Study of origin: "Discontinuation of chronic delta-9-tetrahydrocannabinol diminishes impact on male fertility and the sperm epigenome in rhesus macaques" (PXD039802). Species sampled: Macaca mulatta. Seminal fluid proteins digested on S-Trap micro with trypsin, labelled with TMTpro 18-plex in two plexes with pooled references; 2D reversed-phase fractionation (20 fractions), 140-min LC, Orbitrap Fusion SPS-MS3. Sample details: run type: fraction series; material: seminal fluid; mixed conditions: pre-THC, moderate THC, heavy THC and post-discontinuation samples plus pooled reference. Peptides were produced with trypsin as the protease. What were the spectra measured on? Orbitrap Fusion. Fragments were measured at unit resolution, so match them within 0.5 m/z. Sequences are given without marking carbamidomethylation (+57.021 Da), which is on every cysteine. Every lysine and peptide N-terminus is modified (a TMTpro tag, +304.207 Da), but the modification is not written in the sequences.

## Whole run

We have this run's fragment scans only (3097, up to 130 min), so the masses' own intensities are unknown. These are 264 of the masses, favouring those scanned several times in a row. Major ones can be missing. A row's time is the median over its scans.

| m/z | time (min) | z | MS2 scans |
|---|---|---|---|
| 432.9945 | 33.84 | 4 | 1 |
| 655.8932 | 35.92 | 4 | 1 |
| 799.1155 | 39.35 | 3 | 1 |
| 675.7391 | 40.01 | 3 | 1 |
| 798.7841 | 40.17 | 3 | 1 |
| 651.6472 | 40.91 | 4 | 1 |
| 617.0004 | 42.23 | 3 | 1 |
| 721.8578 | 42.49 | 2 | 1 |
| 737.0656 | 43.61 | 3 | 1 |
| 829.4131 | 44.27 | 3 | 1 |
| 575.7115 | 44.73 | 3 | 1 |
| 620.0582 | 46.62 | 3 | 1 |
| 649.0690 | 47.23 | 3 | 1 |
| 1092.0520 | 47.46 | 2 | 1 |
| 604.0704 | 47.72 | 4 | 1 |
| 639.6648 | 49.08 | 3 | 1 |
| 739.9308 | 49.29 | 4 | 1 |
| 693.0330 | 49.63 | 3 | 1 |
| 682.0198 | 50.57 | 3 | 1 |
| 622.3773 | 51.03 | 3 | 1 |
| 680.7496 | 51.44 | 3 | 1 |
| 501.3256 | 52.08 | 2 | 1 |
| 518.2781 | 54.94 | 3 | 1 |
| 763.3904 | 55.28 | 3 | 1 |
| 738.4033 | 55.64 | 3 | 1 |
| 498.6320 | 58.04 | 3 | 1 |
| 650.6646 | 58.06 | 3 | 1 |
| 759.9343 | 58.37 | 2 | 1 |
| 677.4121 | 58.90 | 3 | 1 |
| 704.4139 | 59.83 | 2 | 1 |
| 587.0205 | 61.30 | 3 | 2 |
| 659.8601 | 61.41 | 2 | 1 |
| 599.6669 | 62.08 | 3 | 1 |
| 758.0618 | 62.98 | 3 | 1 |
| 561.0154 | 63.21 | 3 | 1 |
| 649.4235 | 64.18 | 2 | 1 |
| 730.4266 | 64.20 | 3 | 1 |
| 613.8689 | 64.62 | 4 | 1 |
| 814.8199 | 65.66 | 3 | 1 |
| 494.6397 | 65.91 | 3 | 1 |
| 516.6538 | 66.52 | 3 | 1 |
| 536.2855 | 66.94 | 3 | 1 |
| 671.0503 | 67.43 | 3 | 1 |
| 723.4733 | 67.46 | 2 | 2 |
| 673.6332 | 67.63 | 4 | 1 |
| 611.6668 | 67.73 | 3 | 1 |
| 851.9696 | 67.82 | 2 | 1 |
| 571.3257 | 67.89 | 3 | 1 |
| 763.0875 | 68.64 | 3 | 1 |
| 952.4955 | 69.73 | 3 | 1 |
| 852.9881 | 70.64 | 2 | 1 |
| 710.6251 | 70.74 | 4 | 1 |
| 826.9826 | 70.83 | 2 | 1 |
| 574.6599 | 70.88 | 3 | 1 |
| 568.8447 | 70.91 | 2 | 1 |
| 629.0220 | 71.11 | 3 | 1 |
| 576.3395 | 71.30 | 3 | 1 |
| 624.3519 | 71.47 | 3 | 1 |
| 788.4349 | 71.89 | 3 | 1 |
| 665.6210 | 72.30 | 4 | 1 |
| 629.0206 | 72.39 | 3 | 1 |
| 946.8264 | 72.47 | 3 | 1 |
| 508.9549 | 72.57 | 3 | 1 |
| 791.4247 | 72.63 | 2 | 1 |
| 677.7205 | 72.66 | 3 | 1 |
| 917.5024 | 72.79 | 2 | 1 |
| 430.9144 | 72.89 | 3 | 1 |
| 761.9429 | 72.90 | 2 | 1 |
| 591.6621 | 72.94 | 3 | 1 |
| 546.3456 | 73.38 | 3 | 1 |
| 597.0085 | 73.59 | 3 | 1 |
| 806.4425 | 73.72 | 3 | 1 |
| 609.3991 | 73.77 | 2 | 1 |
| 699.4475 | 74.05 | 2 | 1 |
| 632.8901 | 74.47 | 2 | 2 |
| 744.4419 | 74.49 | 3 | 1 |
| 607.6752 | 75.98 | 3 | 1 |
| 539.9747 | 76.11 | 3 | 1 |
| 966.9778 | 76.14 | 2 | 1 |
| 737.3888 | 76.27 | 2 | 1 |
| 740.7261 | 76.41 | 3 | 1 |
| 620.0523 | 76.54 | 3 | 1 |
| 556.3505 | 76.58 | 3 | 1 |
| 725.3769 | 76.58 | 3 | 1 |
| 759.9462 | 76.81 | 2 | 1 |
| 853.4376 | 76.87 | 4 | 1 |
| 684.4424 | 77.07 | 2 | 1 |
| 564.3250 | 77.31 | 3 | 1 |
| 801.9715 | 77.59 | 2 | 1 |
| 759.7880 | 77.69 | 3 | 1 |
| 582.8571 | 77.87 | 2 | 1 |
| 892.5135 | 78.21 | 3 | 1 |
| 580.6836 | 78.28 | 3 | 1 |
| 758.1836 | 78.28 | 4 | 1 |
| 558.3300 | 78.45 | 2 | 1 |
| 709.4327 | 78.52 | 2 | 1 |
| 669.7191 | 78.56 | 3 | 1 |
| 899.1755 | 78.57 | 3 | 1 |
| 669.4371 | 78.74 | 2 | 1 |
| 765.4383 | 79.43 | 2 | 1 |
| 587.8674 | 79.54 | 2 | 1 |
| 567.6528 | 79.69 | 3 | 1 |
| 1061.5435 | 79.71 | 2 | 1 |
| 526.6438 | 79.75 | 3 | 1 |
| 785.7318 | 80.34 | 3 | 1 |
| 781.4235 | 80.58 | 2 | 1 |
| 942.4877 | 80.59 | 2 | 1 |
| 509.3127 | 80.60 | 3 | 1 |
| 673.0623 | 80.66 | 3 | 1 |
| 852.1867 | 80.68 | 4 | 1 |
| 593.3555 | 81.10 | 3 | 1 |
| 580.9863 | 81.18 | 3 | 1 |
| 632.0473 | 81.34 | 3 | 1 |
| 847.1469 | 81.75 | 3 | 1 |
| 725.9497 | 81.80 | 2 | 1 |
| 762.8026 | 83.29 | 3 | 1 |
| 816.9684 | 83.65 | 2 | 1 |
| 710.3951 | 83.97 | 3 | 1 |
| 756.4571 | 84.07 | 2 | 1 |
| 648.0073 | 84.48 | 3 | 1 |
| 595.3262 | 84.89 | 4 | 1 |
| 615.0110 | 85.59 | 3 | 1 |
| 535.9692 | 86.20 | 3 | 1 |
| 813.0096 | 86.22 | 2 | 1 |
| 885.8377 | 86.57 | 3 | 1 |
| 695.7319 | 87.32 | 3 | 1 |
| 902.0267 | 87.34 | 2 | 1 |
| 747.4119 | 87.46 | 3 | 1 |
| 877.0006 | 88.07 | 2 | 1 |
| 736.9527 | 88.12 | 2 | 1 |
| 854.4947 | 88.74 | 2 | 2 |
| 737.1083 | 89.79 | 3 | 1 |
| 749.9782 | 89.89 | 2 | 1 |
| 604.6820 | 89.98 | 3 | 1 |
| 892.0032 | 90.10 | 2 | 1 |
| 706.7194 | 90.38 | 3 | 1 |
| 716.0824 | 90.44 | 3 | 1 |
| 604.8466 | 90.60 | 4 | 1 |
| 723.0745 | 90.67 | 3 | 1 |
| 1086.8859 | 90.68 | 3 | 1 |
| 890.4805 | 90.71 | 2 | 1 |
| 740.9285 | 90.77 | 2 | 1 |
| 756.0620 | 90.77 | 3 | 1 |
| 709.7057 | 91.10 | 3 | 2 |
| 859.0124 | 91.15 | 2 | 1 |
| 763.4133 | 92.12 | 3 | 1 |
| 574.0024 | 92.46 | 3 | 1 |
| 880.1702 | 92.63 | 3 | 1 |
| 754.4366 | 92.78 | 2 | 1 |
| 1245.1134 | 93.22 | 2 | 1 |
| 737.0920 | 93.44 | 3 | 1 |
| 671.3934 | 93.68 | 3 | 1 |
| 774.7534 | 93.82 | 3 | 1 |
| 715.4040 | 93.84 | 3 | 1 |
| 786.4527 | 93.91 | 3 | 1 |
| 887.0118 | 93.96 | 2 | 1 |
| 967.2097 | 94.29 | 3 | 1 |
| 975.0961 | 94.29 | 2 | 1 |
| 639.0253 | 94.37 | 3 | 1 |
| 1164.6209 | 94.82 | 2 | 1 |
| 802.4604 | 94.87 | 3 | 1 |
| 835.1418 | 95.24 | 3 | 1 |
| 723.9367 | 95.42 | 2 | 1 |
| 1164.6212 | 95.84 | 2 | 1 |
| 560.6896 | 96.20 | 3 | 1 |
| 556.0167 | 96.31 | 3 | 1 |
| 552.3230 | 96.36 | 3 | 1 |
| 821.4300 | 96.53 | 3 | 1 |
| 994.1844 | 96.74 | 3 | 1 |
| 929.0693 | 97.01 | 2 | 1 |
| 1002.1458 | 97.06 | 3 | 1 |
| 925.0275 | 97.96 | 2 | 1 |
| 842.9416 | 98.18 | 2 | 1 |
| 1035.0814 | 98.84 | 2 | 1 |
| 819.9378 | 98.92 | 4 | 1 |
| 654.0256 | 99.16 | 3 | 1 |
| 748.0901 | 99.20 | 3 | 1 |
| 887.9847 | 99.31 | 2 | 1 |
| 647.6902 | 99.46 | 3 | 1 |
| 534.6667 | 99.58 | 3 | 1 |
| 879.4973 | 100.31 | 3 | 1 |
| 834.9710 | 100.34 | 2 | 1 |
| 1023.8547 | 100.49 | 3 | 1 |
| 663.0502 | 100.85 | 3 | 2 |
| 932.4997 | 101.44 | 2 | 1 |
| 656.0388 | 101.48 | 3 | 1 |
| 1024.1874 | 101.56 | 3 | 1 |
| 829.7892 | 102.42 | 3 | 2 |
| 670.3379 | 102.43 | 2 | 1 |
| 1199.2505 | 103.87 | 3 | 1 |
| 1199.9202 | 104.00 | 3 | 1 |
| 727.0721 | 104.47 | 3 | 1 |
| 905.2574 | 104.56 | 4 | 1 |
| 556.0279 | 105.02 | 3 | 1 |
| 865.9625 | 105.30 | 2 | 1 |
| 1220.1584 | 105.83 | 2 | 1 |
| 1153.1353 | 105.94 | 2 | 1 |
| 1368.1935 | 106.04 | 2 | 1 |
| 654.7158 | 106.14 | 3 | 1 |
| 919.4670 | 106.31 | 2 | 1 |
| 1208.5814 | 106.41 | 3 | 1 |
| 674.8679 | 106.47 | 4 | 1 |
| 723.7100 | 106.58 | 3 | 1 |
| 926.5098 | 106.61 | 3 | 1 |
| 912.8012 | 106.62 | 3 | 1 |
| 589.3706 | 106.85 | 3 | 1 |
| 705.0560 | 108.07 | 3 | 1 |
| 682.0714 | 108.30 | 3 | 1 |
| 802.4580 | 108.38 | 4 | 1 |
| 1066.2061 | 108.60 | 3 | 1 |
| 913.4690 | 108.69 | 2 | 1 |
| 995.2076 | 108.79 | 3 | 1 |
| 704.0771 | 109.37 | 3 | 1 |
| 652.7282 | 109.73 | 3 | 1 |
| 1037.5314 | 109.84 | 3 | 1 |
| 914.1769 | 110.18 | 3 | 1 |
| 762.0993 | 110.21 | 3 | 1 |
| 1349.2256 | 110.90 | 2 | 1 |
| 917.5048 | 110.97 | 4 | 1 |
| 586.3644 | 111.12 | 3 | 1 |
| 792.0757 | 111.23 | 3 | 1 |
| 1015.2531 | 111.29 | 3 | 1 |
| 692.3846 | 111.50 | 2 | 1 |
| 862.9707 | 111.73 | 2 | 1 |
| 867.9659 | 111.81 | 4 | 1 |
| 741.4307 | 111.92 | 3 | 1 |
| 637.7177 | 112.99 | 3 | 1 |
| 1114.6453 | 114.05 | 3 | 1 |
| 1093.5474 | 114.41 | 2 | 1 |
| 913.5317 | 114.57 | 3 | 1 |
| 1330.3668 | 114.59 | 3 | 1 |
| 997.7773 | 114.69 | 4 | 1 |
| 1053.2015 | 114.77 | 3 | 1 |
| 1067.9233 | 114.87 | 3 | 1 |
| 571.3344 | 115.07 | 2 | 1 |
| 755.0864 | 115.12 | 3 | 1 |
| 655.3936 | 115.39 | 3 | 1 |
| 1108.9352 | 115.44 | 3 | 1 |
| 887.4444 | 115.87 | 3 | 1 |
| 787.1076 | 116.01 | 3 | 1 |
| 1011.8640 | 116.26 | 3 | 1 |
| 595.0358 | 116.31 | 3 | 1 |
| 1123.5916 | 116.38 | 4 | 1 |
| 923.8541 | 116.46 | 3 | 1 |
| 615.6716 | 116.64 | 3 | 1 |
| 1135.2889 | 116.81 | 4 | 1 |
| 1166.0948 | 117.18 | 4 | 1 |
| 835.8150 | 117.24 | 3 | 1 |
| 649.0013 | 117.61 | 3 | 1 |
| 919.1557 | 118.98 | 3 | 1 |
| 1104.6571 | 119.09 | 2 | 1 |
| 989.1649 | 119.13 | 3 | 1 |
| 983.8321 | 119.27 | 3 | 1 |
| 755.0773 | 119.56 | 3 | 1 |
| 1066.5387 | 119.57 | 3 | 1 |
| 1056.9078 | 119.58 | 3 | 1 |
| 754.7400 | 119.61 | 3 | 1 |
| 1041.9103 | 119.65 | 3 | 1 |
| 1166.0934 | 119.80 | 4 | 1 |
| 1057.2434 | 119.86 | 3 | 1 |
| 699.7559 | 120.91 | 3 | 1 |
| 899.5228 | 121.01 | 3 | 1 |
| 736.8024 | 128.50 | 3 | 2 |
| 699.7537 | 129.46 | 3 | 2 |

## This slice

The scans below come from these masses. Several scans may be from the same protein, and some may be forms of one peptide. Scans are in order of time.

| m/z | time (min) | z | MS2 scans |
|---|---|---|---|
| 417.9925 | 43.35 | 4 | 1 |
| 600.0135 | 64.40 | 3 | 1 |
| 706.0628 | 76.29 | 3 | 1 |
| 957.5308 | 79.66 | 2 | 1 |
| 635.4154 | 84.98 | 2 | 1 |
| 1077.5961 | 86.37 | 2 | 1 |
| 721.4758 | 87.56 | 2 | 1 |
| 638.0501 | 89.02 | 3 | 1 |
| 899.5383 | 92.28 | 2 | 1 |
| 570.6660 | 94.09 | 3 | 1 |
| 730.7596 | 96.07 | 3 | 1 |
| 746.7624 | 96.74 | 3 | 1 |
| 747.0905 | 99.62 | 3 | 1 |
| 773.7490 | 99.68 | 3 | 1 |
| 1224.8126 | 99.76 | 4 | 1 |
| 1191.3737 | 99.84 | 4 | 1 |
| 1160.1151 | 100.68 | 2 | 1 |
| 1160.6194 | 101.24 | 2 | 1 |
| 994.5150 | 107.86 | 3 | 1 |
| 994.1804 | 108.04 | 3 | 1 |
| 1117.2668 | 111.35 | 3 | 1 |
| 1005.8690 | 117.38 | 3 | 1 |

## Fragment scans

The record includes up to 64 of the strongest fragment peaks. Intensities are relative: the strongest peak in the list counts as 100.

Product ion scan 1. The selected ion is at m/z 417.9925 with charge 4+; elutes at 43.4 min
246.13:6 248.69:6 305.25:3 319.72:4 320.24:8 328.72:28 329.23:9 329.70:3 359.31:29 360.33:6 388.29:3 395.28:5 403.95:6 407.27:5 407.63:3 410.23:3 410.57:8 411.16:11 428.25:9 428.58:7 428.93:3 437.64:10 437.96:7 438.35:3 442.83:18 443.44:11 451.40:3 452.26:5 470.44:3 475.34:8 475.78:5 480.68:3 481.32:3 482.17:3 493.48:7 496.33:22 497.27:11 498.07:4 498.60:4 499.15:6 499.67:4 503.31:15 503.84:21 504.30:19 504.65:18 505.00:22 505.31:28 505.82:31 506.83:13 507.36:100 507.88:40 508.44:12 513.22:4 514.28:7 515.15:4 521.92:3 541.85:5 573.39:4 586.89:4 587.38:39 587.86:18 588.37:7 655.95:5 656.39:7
Annotation: y2 = 246.13, y3 = 359.31, y4 = 496.33, y5^2+ = 328.72, b1 = 452.26, b2^2+ = 442.83, b3^2+ = 507.36, b4^2+ = 587.38, y3 isotope = 360.33
Plausible peptides:
1) FKECHLAR (0.99)
Source protein: Lactotransferrin (LTF, F7BYZ5)

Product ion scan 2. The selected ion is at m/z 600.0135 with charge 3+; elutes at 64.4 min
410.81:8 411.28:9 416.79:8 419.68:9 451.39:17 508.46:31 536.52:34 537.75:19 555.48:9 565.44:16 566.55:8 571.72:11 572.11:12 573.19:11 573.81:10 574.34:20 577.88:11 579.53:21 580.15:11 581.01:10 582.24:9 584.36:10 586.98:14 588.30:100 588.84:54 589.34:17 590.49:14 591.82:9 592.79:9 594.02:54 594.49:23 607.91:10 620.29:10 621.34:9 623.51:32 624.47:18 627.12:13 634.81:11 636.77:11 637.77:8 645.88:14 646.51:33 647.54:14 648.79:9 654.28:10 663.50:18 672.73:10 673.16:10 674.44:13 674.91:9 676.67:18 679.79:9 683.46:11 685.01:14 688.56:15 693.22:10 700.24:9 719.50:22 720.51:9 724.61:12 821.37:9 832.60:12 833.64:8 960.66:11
Annotation: y1 = 451.39, y2 = 508.46, y3 = 623.51, y4 = 724.61, b3 = 620.29, b4 = 719.50, b5 = 832.60, b5^2+ = 416.79, b6 = 960.66, b8^2+ = 588.30, b9^2+ = 645.88, b10^2+ = 674.44, precursor-H2O^3+ = 594.02, b4 isotope = 720.51, b5 isotope = 833.64
Plausible peptides:
1) DVTVLQNTDGK (0.99)
Source protein: Lactotransferrin (LTF, F7BYZ5)

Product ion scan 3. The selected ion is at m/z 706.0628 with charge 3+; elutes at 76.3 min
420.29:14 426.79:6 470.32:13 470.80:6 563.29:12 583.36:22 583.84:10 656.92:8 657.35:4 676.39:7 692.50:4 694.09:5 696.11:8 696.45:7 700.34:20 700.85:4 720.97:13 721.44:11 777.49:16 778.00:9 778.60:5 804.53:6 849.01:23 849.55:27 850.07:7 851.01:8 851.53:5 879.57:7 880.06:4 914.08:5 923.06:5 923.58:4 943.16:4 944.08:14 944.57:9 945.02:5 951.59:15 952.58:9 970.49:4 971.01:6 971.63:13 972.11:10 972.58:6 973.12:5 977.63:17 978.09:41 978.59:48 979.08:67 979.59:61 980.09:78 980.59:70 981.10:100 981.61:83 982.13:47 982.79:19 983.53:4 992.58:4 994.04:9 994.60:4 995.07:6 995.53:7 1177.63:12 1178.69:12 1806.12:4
Annotation: y5 = 563.29, y6 = 676.39, y7 = 804.53, y8 = 951.59, y10 = 1177.63, y12^2+ = 849.01, b1 = 420.29, b2^2+ = 426.79, b3^2+ = 470.32, b5^2+ = 583.36, b6^2+ = 656.92, b7^2+ = 720.97, b8^2+ = 777.49, b9^2+ = 851.01, b10^2+ = 879.57, b11^2+ = 923.06, b12^2+ = 971.63, b11-H2O^2+ = 914.08, precursor-H2O^3+ = 700.34, y8 isotope = 952.58
Plausible peptides:
1) DKSPEFQLFGSPR (0.99)
Source protein: Lactotransferrin (LTF, F7BYZ5)

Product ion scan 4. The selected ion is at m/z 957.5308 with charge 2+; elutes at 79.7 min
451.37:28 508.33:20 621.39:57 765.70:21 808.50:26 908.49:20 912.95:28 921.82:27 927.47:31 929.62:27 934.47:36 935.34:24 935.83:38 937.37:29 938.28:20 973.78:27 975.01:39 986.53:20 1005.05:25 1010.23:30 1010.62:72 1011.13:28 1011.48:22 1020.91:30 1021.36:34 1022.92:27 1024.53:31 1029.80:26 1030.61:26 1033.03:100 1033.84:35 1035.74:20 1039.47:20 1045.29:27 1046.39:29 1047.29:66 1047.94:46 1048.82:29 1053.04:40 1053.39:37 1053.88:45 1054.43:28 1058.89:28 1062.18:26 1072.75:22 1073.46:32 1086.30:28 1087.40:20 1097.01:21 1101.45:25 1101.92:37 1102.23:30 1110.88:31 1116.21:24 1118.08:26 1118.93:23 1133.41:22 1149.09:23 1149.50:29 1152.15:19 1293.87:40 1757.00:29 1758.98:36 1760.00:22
Annotation: y1 = 451.37, y4 = 765.70, y9 = 1293.87, b3 = 621.39, b8 = 1149.50, y6-NH3 = 1035.74
Plausible peptides:
1) NSDAGLTWNSLK (0.90)
Source protein: Lactotransferrin (LTF, F7BYZ5)

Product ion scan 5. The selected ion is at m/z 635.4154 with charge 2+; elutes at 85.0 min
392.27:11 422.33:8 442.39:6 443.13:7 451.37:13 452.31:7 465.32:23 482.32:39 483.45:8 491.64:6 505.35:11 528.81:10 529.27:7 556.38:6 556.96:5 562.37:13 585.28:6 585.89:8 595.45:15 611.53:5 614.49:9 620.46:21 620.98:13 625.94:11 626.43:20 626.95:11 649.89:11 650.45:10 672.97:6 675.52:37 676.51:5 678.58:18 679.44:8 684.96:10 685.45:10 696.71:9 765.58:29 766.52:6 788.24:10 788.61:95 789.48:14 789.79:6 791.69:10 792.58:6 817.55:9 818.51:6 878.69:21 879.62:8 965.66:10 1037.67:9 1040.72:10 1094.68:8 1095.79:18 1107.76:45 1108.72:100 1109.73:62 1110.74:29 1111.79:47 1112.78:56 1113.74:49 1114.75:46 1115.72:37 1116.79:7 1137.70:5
Annotation: y4 = 482.32, y5 = 595.45, y7 = 765.58, y8 = 878.69, b1 = 392.27, b2 = 505.35, b3 = 562.37, b4 = 675.52, b5 = 788.61, b8 = 1095.79, y4-NH3 = 465.32, precursor-H2O^2+ = 626.43, y4 isotope = 483.45, b4 isotope = 676.51, y7 isotope = 766.52, b5 isotope = 789.48, y8 isotope = 879.62
Plausible peptides:
1) SLGILPPLR (0.99)
Source protein: Semaphorin-5A (SEMA5A, F6TR62)

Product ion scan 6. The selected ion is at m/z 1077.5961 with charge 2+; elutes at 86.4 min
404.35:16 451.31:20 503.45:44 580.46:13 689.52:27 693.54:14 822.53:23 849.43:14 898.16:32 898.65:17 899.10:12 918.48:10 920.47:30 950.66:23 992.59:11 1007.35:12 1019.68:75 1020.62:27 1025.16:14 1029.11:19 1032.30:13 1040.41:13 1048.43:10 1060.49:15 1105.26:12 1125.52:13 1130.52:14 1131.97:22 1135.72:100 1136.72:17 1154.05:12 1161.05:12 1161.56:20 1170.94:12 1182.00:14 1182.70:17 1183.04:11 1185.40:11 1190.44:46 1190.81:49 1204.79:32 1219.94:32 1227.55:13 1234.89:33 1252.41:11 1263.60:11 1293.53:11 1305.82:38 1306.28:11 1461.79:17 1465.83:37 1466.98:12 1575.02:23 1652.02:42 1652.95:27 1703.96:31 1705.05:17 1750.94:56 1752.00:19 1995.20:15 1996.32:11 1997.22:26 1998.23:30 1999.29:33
Annotation: y1 = 451.31, y2 = 580.46, y3 = 693.54, y4 = 822.53, y5 = 950.66, y7 = 1135.72, y8 = 1234.89, y9 = 1305.82, y10 = 1465.83, y11 = 1652.02, y12 = 1750.94, b1 = 404.35, b2 = 503.45, b3 = 689.52, b4 = 849.43, b5 = 920.47, b6 = 1019.68, b8 = 1204.79, b10 = 1461.79, b11 = 1575.02, b12 = 1703.96, b6 isotope = 1020.62, y7 isotope = 1136.72, y10 isotope = 1466.98, y11 isotope = 1652.95, b12 isotope = 1705.05, y12 isotope = 1752.00
Plausible peptides:
1) VVWCAVGQQELEK (0.99)
Source protein: Lactotransferrin (LTF, F7BYZ5)

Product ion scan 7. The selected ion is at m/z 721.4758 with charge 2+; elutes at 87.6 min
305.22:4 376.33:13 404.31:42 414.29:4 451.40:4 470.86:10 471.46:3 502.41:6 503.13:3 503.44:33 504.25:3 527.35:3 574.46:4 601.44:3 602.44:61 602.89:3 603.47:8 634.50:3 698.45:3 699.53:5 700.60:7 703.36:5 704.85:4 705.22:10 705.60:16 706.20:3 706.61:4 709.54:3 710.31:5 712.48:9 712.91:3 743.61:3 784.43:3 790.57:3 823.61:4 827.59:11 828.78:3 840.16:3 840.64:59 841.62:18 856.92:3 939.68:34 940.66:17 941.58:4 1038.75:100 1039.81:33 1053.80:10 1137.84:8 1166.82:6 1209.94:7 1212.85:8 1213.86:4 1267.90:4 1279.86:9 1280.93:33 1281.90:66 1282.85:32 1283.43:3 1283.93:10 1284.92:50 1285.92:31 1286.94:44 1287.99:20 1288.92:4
Annotation: y4 = 502.41, y6 = 743.61, y7 = 840.64, y8 = 939.68, y9 = 1038.75, b1 = 404.31, b2 = 503.44, b3 = 602.44, b4 = 699.53, b5 = 827.59, b7 = 1053.80, b8 = 1166.82, b9 = 1267.90, y7-NH3 = 823.61, a1 = 376.33, a3 = 574.46, precursor-H2O^2+ = 712.48, b2 isotope = 504.25, b5 isotope = 828.78, y7 isotope = 841.62, y9 isotope = 1039.81
Plausible peptides:
1) VVVPQIIITR (0.99)
Source protein: Spermatogenesis associated 33 (SPATA33, F6TVY5)

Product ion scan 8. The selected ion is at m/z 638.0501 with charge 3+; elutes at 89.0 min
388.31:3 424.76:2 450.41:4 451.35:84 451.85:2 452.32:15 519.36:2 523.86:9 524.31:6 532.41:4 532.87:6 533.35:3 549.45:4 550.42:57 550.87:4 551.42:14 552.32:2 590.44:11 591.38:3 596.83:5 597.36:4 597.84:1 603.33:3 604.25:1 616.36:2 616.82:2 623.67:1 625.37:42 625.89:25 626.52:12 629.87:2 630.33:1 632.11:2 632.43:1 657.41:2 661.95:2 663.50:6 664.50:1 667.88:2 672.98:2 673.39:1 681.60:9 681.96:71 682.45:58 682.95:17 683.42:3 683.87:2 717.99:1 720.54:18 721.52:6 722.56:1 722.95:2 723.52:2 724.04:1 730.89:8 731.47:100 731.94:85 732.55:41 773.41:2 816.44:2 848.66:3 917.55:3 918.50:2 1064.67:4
Annotation: y1 = 451.35, y2 = 550.42, y3 = 663.50, y4 = 720.54, y5 = 848.66, b3 = 590.44, b6 = 917.55, b7 = 1064.67, b7^2+ = 532.87, b8^2+ = 596.83, b9^2+ = 625.37, b10^2+ = 681.96, b11^2+ = 731.47, y2-H2O = 532.41, b6-H2O^2+ = 450.41, b7-H2O^2+ = 523.86, b3 isotope = 591.38, y3 isotope = 664.50, y4 isotope = 721.52, b6 isotope = 918.50
Plausible peptides:
1) TLAPETFQGLVK (0.99)
Source protein: Reticulon-4 receptor-like 1 (RTN4RL1, I2CTX1)

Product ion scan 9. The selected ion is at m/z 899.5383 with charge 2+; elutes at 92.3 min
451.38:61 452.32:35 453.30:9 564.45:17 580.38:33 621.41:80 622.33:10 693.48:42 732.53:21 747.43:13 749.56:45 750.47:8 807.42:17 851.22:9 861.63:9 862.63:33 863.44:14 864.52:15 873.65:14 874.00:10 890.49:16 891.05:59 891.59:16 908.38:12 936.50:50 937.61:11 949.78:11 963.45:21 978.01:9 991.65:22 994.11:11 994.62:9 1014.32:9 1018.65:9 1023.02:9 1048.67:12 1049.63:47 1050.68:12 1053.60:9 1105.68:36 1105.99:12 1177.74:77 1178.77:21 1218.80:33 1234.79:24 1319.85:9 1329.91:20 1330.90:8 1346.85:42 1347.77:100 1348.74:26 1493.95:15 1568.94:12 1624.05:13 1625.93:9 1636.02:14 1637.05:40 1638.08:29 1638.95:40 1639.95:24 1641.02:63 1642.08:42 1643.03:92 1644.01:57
Annotation: y1 = 451.38, y2 = 564.45, y3 = 621.41, y4 = 749.56, y5 = 862.63, y6 = 991.65, y7 = 1105.68, y8 = 1218.80, y9 = 1346.85, b2 = 580.38, b3 = 693.48, b4 = 807.42, b5 = 936.50, b6 = 1049.63, b7 = 1177.74, b8 = 1234.79, b9 = 1347.77, y4-NH3 = 732.53, a9 = 1319.85, y9-NH3 or b9-H2O = 1329.91, precursor-H2O^2+ = 890.49, y3 isotope = 622.33, y4 isotope = 750.47, y5 isotope = 863.44, b5 isotope = 937.61, b6 isotope = 1050.68, b7 isotope = 1178.77, b9 isotope = 1348.74
Plausible peptides:
1) FQLNELQGLK (0.99)
Source protein: Lactotransferrin (LTF, F7BYZ5)

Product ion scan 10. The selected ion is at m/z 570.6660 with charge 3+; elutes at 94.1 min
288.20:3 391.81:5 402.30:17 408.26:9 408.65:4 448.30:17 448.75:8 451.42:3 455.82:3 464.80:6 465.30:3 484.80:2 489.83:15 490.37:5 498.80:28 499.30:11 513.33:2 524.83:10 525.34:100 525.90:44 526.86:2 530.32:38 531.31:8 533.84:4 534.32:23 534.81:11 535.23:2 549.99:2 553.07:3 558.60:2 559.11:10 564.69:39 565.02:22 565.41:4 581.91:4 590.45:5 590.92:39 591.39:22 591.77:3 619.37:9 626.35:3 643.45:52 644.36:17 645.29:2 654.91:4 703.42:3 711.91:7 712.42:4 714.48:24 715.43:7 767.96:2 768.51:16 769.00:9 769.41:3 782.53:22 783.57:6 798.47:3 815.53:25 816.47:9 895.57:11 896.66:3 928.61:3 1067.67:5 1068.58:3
Annotation: y2 = 288.20, y3 = 402.30, y4 = 530.32, y5 = 643.45, y6 = 714.48, y7 = 815.53, y7^2+ = 408.26, y8 = 928.61, y8^2+ = 464.80, b4 = 619.37, b5 = 782.53, b6 = 895.57, b6^2+ = 448.30, b7^2+ = 498.80, b8 = 1067.67, b8^2+ = 534.81, b9^2+ = 590.92, b10^2+ = 654.91, b11^2+ = 711.91, b12^2+ = 768.51, y4-NH3 = 513.33, y7-NH3 = 798.47, b7-H2O^2+ = 489.83, b8-H2O^2+ = 525.34, b9-H2O^2+ = 581.91, precursor-H2O^3+ = 564.69, y4 isotope = 531.31, y5 isotope = 644.36, y6 isotope = 715.43, b5 isotope = 783.57, y7 isotope = 816.47, b6 isotope = 896.66, b8 isotope = 1068.58
Plausible peptides:
1) LGSGYLTAIQNLR (0.99)
Source protein: Lactotransferrin (LTF, F7BYZ5)

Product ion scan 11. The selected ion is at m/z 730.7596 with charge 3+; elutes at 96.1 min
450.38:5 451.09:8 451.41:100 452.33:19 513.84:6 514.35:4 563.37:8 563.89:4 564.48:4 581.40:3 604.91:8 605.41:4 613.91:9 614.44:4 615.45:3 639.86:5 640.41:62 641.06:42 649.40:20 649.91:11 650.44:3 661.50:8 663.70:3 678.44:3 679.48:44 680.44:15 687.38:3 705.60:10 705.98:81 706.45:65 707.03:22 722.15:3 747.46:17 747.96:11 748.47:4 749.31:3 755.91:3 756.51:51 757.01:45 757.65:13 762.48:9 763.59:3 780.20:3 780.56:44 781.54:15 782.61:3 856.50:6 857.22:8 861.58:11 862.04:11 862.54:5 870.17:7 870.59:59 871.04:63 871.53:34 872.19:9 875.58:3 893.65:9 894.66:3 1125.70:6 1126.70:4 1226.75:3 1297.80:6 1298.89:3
Annotation: y1 = 451.41, y3 = 679.48, y4 = 780.56, y5 = 893.65, y13^2+ = 862.04, b2 = 581.40, b7 = 1125.70, b8 = 1226.75, b8^2+ = 613.91, b9 = 1297.80, b9^2+ = 649.40, b10^2+ = 705.98, b11^2+ = 756.51, b13^2+ = 870.59, y3-H2O = 661.50, y4-H2O = 762.48, y5-H2O = 875.58, b8-H2O^2+ = 604.91, b9-H2O^2+ = 640.41, b11-H2O^2+ = 747.46, b13-H2O^2+ = 861.58, b7^2+ or b2-H2O = 563.37, y1 isotope = 452.33, y3 isotope = 680.44, y4 isotope = 781.54, y5 isotope = 894.66, b7 isotope = 1126.70, b9 isotope = 1298.89
Plausible peptides:
1) YLGPQYVTAITN[Deamidated]LK (0.98)
Source protein: Lactotransferrin (LTF, F7BYZ5)

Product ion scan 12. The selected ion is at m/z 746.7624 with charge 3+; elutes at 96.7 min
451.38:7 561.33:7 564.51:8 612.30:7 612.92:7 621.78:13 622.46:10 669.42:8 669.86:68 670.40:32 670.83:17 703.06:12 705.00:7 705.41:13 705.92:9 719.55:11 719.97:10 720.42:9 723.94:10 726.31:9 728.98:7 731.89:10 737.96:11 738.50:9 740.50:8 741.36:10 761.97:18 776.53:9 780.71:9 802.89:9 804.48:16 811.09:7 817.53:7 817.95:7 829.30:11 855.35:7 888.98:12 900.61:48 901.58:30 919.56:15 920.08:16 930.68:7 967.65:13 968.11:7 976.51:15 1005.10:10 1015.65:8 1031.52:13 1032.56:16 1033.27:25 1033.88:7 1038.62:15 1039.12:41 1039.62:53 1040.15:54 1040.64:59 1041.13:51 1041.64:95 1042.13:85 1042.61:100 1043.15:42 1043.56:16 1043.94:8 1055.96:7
Annotation: y6 = 829.30, y7 = 900.61, y8 = 1015.65, y11^2+ = 817.53, b6^2+ = 612.30, b7^2+ = 669.86, b8^2+ = 705.41, b9^2+ = 761.97, b11^2+ = 919.56, b12^2+ = 976.51, b13^2+ = 1032.56, y7 isotope = 901.58
Plausible peptides:
1) SVNGKEDAIWELLR (0.99)
Source protein: Lactotransferrin (LTF, F7BYZ5)

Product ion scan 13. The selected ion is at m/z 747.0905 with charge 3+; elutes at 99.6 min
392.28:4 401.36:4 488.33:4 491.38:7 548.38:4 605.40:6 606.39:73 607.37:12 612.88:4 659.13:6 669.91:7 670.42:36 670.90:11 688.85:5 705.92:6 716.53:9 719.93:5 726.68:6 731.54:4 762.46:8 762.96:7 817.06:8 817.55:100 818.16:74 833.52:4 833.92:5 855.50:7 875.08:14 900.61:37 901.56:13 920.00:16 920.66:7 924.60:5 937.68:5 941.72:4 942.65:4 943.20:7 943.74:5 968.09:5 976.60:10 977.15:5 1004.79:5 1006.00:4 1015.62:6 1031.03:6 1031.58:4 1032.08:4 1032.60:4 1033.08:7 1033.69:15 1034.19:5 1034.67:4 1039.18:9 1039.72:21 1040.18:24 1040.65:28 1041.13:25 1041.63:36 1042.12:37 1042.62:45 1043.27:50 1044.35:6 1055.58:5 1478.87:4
Compared with scan 12, the neutral mass is about 0.98 Da heavier. Recurring here: scan 12's b9^2+, b11^2+, b12^2+, y7, y8 and y11^2+.
Annotation: y3 = 401.36, y5 = 716.53, y7 = 900.61, y8 = 1015.62, y11^2+ = 817.55, y12^2+ = 875.08, y13^2+ = 924.60, b1 = 392.28, b2 = 491.38, b3 = 606.39, b5^2+ = 548.38, b6^2+ = 612.88, b7^2+ = 670.42, b8^2+ = 705.92, b9^2+ = 762.46, b10^2+ = 855.50, b11^2+ = 920.00, b12^2+ = 976.60, b13^2+ = 1033.08, b3 isotope = 607.37, y7 isotope = 901.56
Plausible peptides:
1) SVN[Deamidated]GKEDAIWELLR (0.98)
Source protein: Lactotransferrin (LTF, F7BYZ5)

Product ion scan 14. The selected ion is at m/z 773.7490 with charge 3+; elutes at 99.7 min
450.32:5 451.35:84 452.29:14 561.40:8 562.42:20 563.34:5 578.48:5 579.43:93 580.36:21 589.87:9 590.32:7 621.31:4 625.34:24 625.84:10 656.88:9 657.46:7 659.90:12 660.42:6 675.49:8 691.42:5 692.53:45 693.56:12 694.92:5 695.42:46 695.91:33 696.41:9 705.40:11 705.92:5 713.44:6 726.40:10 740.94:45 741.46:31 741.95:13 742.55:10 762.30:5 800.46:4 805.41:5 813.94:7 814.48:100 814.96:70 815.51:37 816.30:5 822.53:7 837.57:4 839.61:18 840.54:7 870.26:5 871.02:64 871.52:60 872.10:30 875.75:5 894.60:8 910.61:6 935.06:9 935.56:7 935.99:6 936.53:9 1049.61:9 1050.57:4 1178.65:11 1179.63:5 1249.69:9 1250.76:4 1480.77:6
Annotation: y1 = 451.35, y2 = 579.43, y3 = 692.53, y4 = 839.61, y5 = 910.61, b4 = 726.40, b6 = 936.53, b7 = 1049.61, b8 = 1178.65, b8^2+ = 589.87, b9 = 1249.69, b9^2+ = 625.34, b10^2+ = 705.40, b11 = 1480.77, b11^2+ = 740.94, b12^2+ = 814.48, b13^2+ = 871.02, b14^2+ = 935.06, y2-H2O = 561.40, y2-NH3 = 562.42, y3-NH3 = 675.49, y4-NH3 = 822.53, b3-H2O = 621.31, y1 isotope = 452.29, y2-NH3 isotope = 563.34, y2 isotope = 580.36, y3 isotope = 693.56, y4 isotope = 840.54, b7 isotope = 1050.57, b8 isotope = 1179.63, b9 isotope = 1250.76
Plausible peptides:
1) CSSSPLLEACAFLQK (0.99)
Source protein: Lactotransferrin (LTF, F7BYZ5)

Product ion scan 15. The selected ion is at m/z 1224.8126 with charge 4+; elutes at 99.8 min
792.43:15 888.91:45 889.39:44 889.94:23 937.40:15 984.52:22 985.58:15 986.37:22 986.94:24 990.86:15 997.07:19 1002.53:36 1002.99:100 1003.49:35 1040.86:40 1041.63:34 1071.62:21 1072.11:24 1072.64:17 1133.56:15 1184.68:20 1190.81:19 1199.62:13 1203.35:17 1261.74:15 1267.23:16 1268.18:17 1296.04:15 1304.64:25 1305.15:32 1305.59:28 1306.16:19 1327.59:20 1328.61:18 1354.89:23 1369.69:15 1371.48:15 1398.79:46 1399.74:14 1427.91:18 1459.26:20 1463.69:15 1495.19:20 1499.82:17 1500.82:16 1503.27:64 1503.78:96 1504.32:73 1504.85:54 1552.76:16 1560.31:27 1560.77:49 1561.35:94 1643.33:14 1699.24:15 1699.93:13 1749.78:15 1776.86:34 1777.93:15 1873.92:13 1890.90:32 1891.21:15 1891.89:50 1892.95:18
Annotation: y15^2+ = 1072.11, y18^2+ = 1261.74, y23^2+ = 1503.78, y23^3+ = 1002.99, y24^2+ = 1560.77, y24^3+ = 1040.86, y26^2+ = 1699.24, y26^3+ = 1133.56, y27^2+ = 1749.78, y28^3+ = 1190.81, y30^3+ = 1267.23, b5 = 984.52, b7 = 1199.62, b8 = 1327.59, b9 = 1398.79, b10 = 1499.82, b12 = 1776.86, b13 = 1890.90, b13-NH3 = 1873.92, b20^2+ or y19-H2O^2+ = 1296.04, y19^2+ or y31^3+ = 1305.15, b5 isotope = 985.58, b8 isotope = 1328.61, b9 isotope = 1399.74, b10 isotope = 1500.82, b12 isotope = 1777.93
Plausible peptides:
1) WESNYNTQATNYNPGDQSTDYGIFQINSHYWCNN[Deamidated]GK (0.35)
2) WESNYNTQATNYNPGDQSTDYGIFQ[Deamidated]INSHYWCNNGK (0.10)
3) WESNYNTQATNYNPGDQSTDYGIFQINSHYWCNNGK isolated at M+1 (0.10)
4) WESNYNTQATNYNPGDQSTDYGIFQINSHYWCN[Deamidated]NGK (0.10)
Source protein: Lysozyme C (LYZ, P30201), if the peptide is right

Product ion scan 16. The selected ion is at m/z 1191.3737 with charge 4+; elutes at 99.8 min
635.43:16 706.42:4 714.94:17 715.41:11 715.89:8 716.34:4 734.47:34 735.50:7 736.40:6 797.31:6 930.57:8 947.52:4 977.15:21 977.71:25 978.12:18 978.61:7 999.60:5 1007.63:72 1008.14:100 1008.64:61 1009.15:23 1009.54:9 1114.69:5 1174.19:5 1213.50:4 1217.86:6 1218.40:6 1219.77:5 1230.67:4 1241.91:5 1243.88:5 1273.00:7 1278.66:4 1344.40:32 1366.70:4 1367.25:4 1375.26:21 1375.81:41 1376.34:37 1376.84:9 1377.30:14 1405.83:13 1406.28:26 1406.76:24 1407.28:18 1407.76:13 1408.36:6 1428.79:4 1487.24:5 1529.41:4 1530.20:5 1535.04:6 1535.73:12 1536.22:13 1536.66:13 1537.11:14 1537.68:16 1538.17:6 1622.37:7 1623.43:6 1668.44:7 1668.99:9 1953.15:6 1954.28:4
Annotation: y9 = 947.52, y13 = 1428.79, y13^2+ = 714.94, y18^2+ = 1007.63, y26^2+ = 1405.83, y29^3+ = 1174.19, b3 = 635.43, b4 = 734.47, b8 = 1114.69, b9 = 1243.88, b12 = 1953.15, b12^2+ = 977.15, b20^2+ = 1375.26, b4 isotope = 735.50, b12 isotope = 1954.28
Plausible peptides:
1) CGLVPVLAENYKPQQSSGPDPNCVDRPVEGYLAVAVVR (0.90)
Source protein: Lactotransferrin (LTF, F7BYZ5)

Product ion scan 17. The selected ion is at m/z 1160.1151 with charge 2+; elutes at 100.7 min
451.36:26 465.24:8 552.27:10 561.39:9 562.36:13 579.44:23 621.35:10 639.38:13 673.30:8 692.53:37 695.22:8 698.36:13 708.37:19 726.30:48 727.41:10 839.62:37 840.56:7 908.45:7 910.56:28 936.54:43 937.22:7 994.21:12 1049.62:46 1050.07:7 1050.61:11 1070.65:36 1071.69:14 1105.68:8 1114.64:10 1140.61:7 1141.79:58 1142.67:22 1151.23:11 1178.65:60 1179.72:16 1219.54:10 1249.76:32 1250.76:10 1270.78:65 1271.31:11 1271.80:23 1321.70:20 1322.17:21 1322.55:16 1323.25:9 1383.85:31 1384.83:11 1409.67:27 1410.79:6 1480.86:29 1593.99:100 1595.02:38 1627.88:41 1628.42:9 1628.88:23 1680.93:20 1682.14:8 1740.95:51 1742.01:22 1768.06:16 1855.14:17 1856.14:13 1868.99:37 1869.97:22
The same neutral mass as scan 14, at another charge. Shared peaks include that scan's b8, b9, b11, y1, y2, y3, y4 and y5.
Annotation: y1 = 451.36, y2 = 579.44, y3 = 692.53, y4 = 839.62, y5 = 910.56, y6 = 1070.65, y7 = 1141.79, y8 = 1270.78, y9 = 1383.85, y11 = 1593.99, y12 = 1680.93, y13 = 1768.06, y14 = 1855.14, b1 = 465.24, b2 = 552.27, b3 = 639.38, b4 = 726.30, b6 = 936.54, b7 = 1049.62, b8 = 1178.65, b9 = 1249.76, b10 = 1409.67, b11 = 1480.86, b12 = 1627.88, b13 = 1740.95, b14 = 1868.99, y2-H2O = 561.39, b3-H2O = 621.35, b4-H2O = 708.37, a4 = 698.36, a6 = 908.45, precursor-H2O^2+ = 1151.23, b4 isotope = 727.41, y4 isotope = 840.56, y6 isotope = 1071.69, y7 isotope = 1142.67, b8 isotope = 1179.72, b9 isotope = 1250.76, y9 isotope = 1384.83, b10 isotope = 1410.79, y11 isotope = 1595.02, b13 isotope = 1742.01, y14 isotope = 1856.14, b14 isotope = 1869.97
Plausible peptides:
1) CSSSPLLEACAFLQK (0.99)
Source protein: Lactotransferrin (LTF, F7BYZ5)

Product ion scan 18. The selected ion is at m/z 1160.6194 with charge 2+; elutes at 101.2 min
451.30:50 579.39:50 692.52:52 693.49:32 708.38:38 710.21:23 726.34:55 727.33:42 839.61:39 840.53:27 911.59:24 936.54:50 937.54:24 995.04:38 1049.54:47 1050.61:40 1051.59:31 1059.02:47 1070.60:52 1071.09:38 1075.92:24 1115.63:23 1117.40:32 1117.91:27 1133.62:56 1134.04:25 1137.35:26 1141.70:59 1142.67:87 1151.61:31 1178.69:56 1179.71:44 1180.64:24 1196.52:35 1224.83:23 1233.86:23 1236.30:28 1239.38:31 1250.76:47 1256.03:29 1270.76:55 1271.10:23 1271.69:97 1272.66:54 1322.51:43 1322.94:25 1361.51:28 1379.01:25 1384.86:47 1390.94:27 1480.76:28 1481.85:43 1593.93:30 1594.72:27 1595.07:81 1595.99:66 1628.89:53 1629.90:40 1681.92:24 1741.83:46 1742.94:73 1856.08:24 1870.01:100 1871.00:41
Annotation: none made
Plausible peptides: unidentified

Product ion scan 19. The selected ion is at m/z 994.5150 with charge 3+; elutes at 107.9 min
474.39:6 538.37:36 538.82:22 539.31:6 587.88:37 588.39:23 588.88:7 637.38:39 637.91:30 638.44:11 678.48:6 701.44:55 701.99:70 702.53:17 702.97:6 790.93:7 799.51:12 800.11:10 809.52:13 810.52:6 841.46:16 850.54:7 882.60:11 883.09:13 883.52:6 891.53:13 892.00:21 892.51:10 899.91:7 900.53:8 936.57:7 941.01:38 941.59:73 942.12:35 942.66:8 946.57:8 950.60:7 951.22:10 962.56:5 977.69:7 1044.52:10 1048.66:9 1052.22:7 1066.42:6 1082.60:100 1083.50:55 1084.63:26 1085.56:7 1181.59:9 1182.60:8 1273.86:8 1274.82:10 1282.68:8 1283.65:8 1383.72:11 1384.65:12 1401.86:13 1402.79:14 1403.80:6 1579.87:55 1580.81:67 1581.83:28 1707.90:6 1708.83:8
Annotation: y9 = 1082.60, y10 = 1181.59, y11 = 1282.68, y12 = 1383.72, y14 = 1579.87, y15 = 1707.90, b3 = 678.48, b4 = 809.52, b5 = 946.57, b6^2+ = 538.37, b7^2+ = 587.88, b8 = 1273.86, b8^2+ = 637.38, b9 = 1401.86, b9^2+ = 701.44, b11^2+ = 799.51, b13^2+ = 900.53, b13-H2O^2+ = 891.53, b12-H2O^2+ or b12-NH3^2+ = 841.46, b4 isotope = 810.52, y9 isotope = 1083.50, y10 isotope = 1182.60, y11 isotope = 1283.65, y14 isotope = 1580.81, y15 isotope = 1708.83
Plausible peptides:
1) FILMHEVVQPVTTVPSFMEDNSR isolated at M+1 (0.50)
2) FILMHEVVQPVTTVPSFMEDN[Deamidated]SR (0.25)
Source protein: Semaphorin-5A (SEMA5A, F6TR62), if the peptide is right

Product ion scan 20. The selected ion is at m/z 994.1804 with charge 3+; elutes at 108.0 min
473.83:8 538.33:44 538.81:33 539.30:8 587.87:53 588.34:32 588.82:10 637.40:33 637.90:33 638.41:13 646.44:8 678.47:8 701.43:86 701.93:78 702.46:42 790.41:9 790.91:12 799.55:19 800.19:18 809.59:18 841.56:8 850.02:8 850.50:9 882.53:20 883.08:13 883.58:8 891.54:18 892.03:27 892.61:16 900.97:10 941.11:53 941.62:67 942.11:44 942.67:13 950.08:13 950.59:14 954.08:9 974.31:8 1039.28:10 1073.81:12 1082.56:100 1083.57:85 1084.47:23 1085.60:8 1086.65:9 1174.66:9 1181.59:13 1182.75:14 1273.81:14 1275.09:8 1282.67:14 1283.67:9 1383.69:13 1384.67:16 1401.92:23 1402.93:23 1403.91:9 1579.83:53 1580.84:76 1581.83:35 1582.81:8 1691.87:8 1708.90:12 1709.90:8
Annotation: y9 = 1082.56, y10 = 1181.59, y11 = 1282.67, y12 = 1383.69, y14 = 1579.83, y14^2+ = 790.41, y19^2+ = 1086.65, b3 = 678.47, b4 = 809.59, b5^2+ = 473.83, b6^2+ = 538.33, b7 = 1174.66, b7^2+ = 587.87, b8 = 1273.81, b8^2+ = 637.40, b9 = 1401.92, b9^2+ = 701.43, b11^2+ = 799.55, b12^2+ = 850.02, b13^2+ = 900.97, b14^2+ = 950.08, b13-H2O^2+ = 891.54, b14-H2O^2+ = 941.11, y9 isotope = 1083.57, y11 isotope = 1283.67, b9 isotope = 1402.93
Plausible peptides:
1) FILMHEVVQPVTTVPSFMEDNSR (0.99)
Source protein: Semaphorin-5A (SEMA5A, F6TR62)

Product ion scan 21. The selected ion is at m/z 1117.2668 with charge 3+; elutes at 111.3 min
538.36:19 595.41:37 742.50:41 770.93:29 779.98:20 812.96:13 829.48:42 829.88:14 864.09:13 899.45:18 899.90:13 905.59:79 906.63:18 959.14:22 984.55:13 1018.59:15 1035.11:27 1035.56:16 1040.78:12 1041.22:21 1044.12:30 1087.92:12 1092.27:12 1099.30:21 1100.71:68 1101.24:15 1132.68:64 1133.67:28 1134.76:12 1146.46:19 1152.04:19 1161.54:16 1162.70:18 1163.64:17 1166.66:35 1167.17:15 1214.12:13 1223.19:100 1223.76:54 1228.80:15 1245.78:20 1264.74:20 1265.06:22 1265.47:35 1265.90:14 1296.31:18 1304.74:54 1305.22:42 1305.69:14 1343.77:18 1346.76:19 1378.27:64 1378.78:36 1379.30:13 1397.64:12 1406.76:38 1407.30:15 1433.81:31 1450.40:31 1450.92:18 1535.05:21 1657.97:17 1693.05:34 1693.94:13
Annotation: none made
Plausible peptides: not identified

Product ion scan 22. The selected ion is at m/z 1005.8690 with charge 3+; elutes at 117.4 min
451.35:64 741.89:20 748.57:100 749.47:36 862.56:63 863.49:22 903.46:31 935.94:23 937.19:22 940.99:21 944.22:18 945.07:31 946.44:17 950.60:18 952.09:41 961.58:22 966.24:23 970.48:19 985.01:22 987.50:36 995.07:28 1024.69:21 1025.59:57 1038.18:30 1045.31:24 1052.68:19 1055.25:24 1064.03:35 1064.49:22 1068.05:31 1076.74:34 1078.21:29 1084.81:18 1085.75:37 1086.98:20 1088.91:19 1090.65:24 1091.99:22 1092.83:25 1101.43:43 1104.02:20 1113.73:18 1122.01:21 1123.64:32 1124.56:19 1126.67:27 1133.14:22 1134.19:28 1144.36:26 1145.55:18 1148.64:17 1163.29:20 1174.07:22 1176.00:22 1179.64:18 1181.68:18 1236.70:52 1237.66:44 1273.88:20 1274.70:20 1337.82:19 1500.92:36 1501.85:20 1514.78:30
Annotation: y1 = 451.35, y4 = 748.57, y5 = 862.56, y6 = 1025.59, y15^2+ = 946.44, b5 = 903.46, b7 = 1123.64, b8 = 1236.70, b18^2+ = 1134.19, b17-H2O^2+ = 1068.05, b21-H2O^2+ = 1273.88, y4 isotope = 749.47, y5 isotope = 863.49, b7 isotope = 1124.56, b8 isotope = 1237.66
Plausible peptides:
1) GLEWIGYIYGSSGSTNYNPSLK isolated at M+1 (0.45)
2) GLEWIGYIYGSGSSTNYNPSLK isolated at M+1 (0.45)

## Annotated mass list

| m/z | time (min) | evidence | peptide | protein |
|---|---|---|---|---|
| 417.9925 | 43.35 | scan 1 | FKECHLAR | LTF |
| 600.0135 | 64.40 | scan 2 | DVTVLQNTDGK | LTF |
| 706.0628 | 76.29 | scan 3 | DKSPEFQLFGSPR | LTF |
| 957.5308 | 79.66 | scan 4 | NSDAGLTWNSLK | LTF |
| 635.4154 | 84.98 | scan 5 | SLGILPPLR | SEMA5A |
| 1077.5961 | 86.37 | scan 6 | VVWCAVGQQELEK | LTF |
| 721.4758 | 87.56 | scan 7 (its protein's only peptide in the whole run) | VVVPQIIITR | SPATA33 (rests on one peptide) |
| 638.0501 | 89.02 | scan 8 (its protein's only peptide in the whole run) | TLAPETFQGLVK | RTN4RL1 (rests on one peptide) |
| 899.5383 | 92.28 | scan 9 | FQLNELQGLK | LTF |
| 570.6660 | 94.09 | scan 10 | LGSGYLTAIQNLR | LTF |
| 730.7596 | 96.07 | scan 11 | YLGPQYVTAITN[Deamidated]LK | LTF |
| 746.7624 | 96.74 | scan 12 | SVNGKEDAIWELLR | LTF |
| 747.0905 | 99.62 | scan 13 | SVN[Deamidated]GKEDAIWELLR | LTF |
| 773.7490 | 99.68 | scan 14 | CSSSPLLEACAFLQK | LTF |
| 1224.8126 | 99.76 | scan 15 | WESNYNTQATNYNPGDQSTDYGIFQINSHYWCNN[Deamidated]GK (only a guess) | LYZ, if the peptide is right |
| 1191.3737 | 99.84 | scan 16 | CGLVPVLAENYKPQQSSGPDPNCVDRPVEGYLAVAVVR | LTF |
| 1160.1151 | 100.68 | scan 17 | CSSSPLLEACAFLQK | LTF |
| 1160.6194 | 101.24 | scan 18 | unknown | - |
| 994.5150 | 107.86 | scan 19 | FILMHEVVQPVTTVPSFMEDNSR isolated at M+1 (only a guess) | SEMA5A, if the peptide is right |
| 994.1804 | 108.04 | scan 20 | FILMHEVVQPVTTVPSFMEDNSR | SEMA5A |
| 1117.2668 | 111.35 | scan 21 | unknown | - |
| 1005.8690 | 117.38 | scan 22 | GLEWIGYIYGSSGSTNYNPSLK isolated at M+1 (only a guess) | - |

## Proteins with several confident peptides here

- Scans 1, 2, 3, 4, 6, 9, 10, 11, 12, 13, 14, 16 and 17: 11 peptides of Lactotransferrin (LTF, F7BYZ5). These scans cover residues 123-132, 261-268, 278-291, 337-349, 376-388, 401-413, 461-510, 603-613, 718-731 and 733-747 of its 747 residues.
- Scans 5 and 20: 2 peptides of Semaphorin-5A (SEMA5A, F6TR62). These scans cover residues 197-205 and 379-401 of its 1080 residues. Scan 19 may belong here too.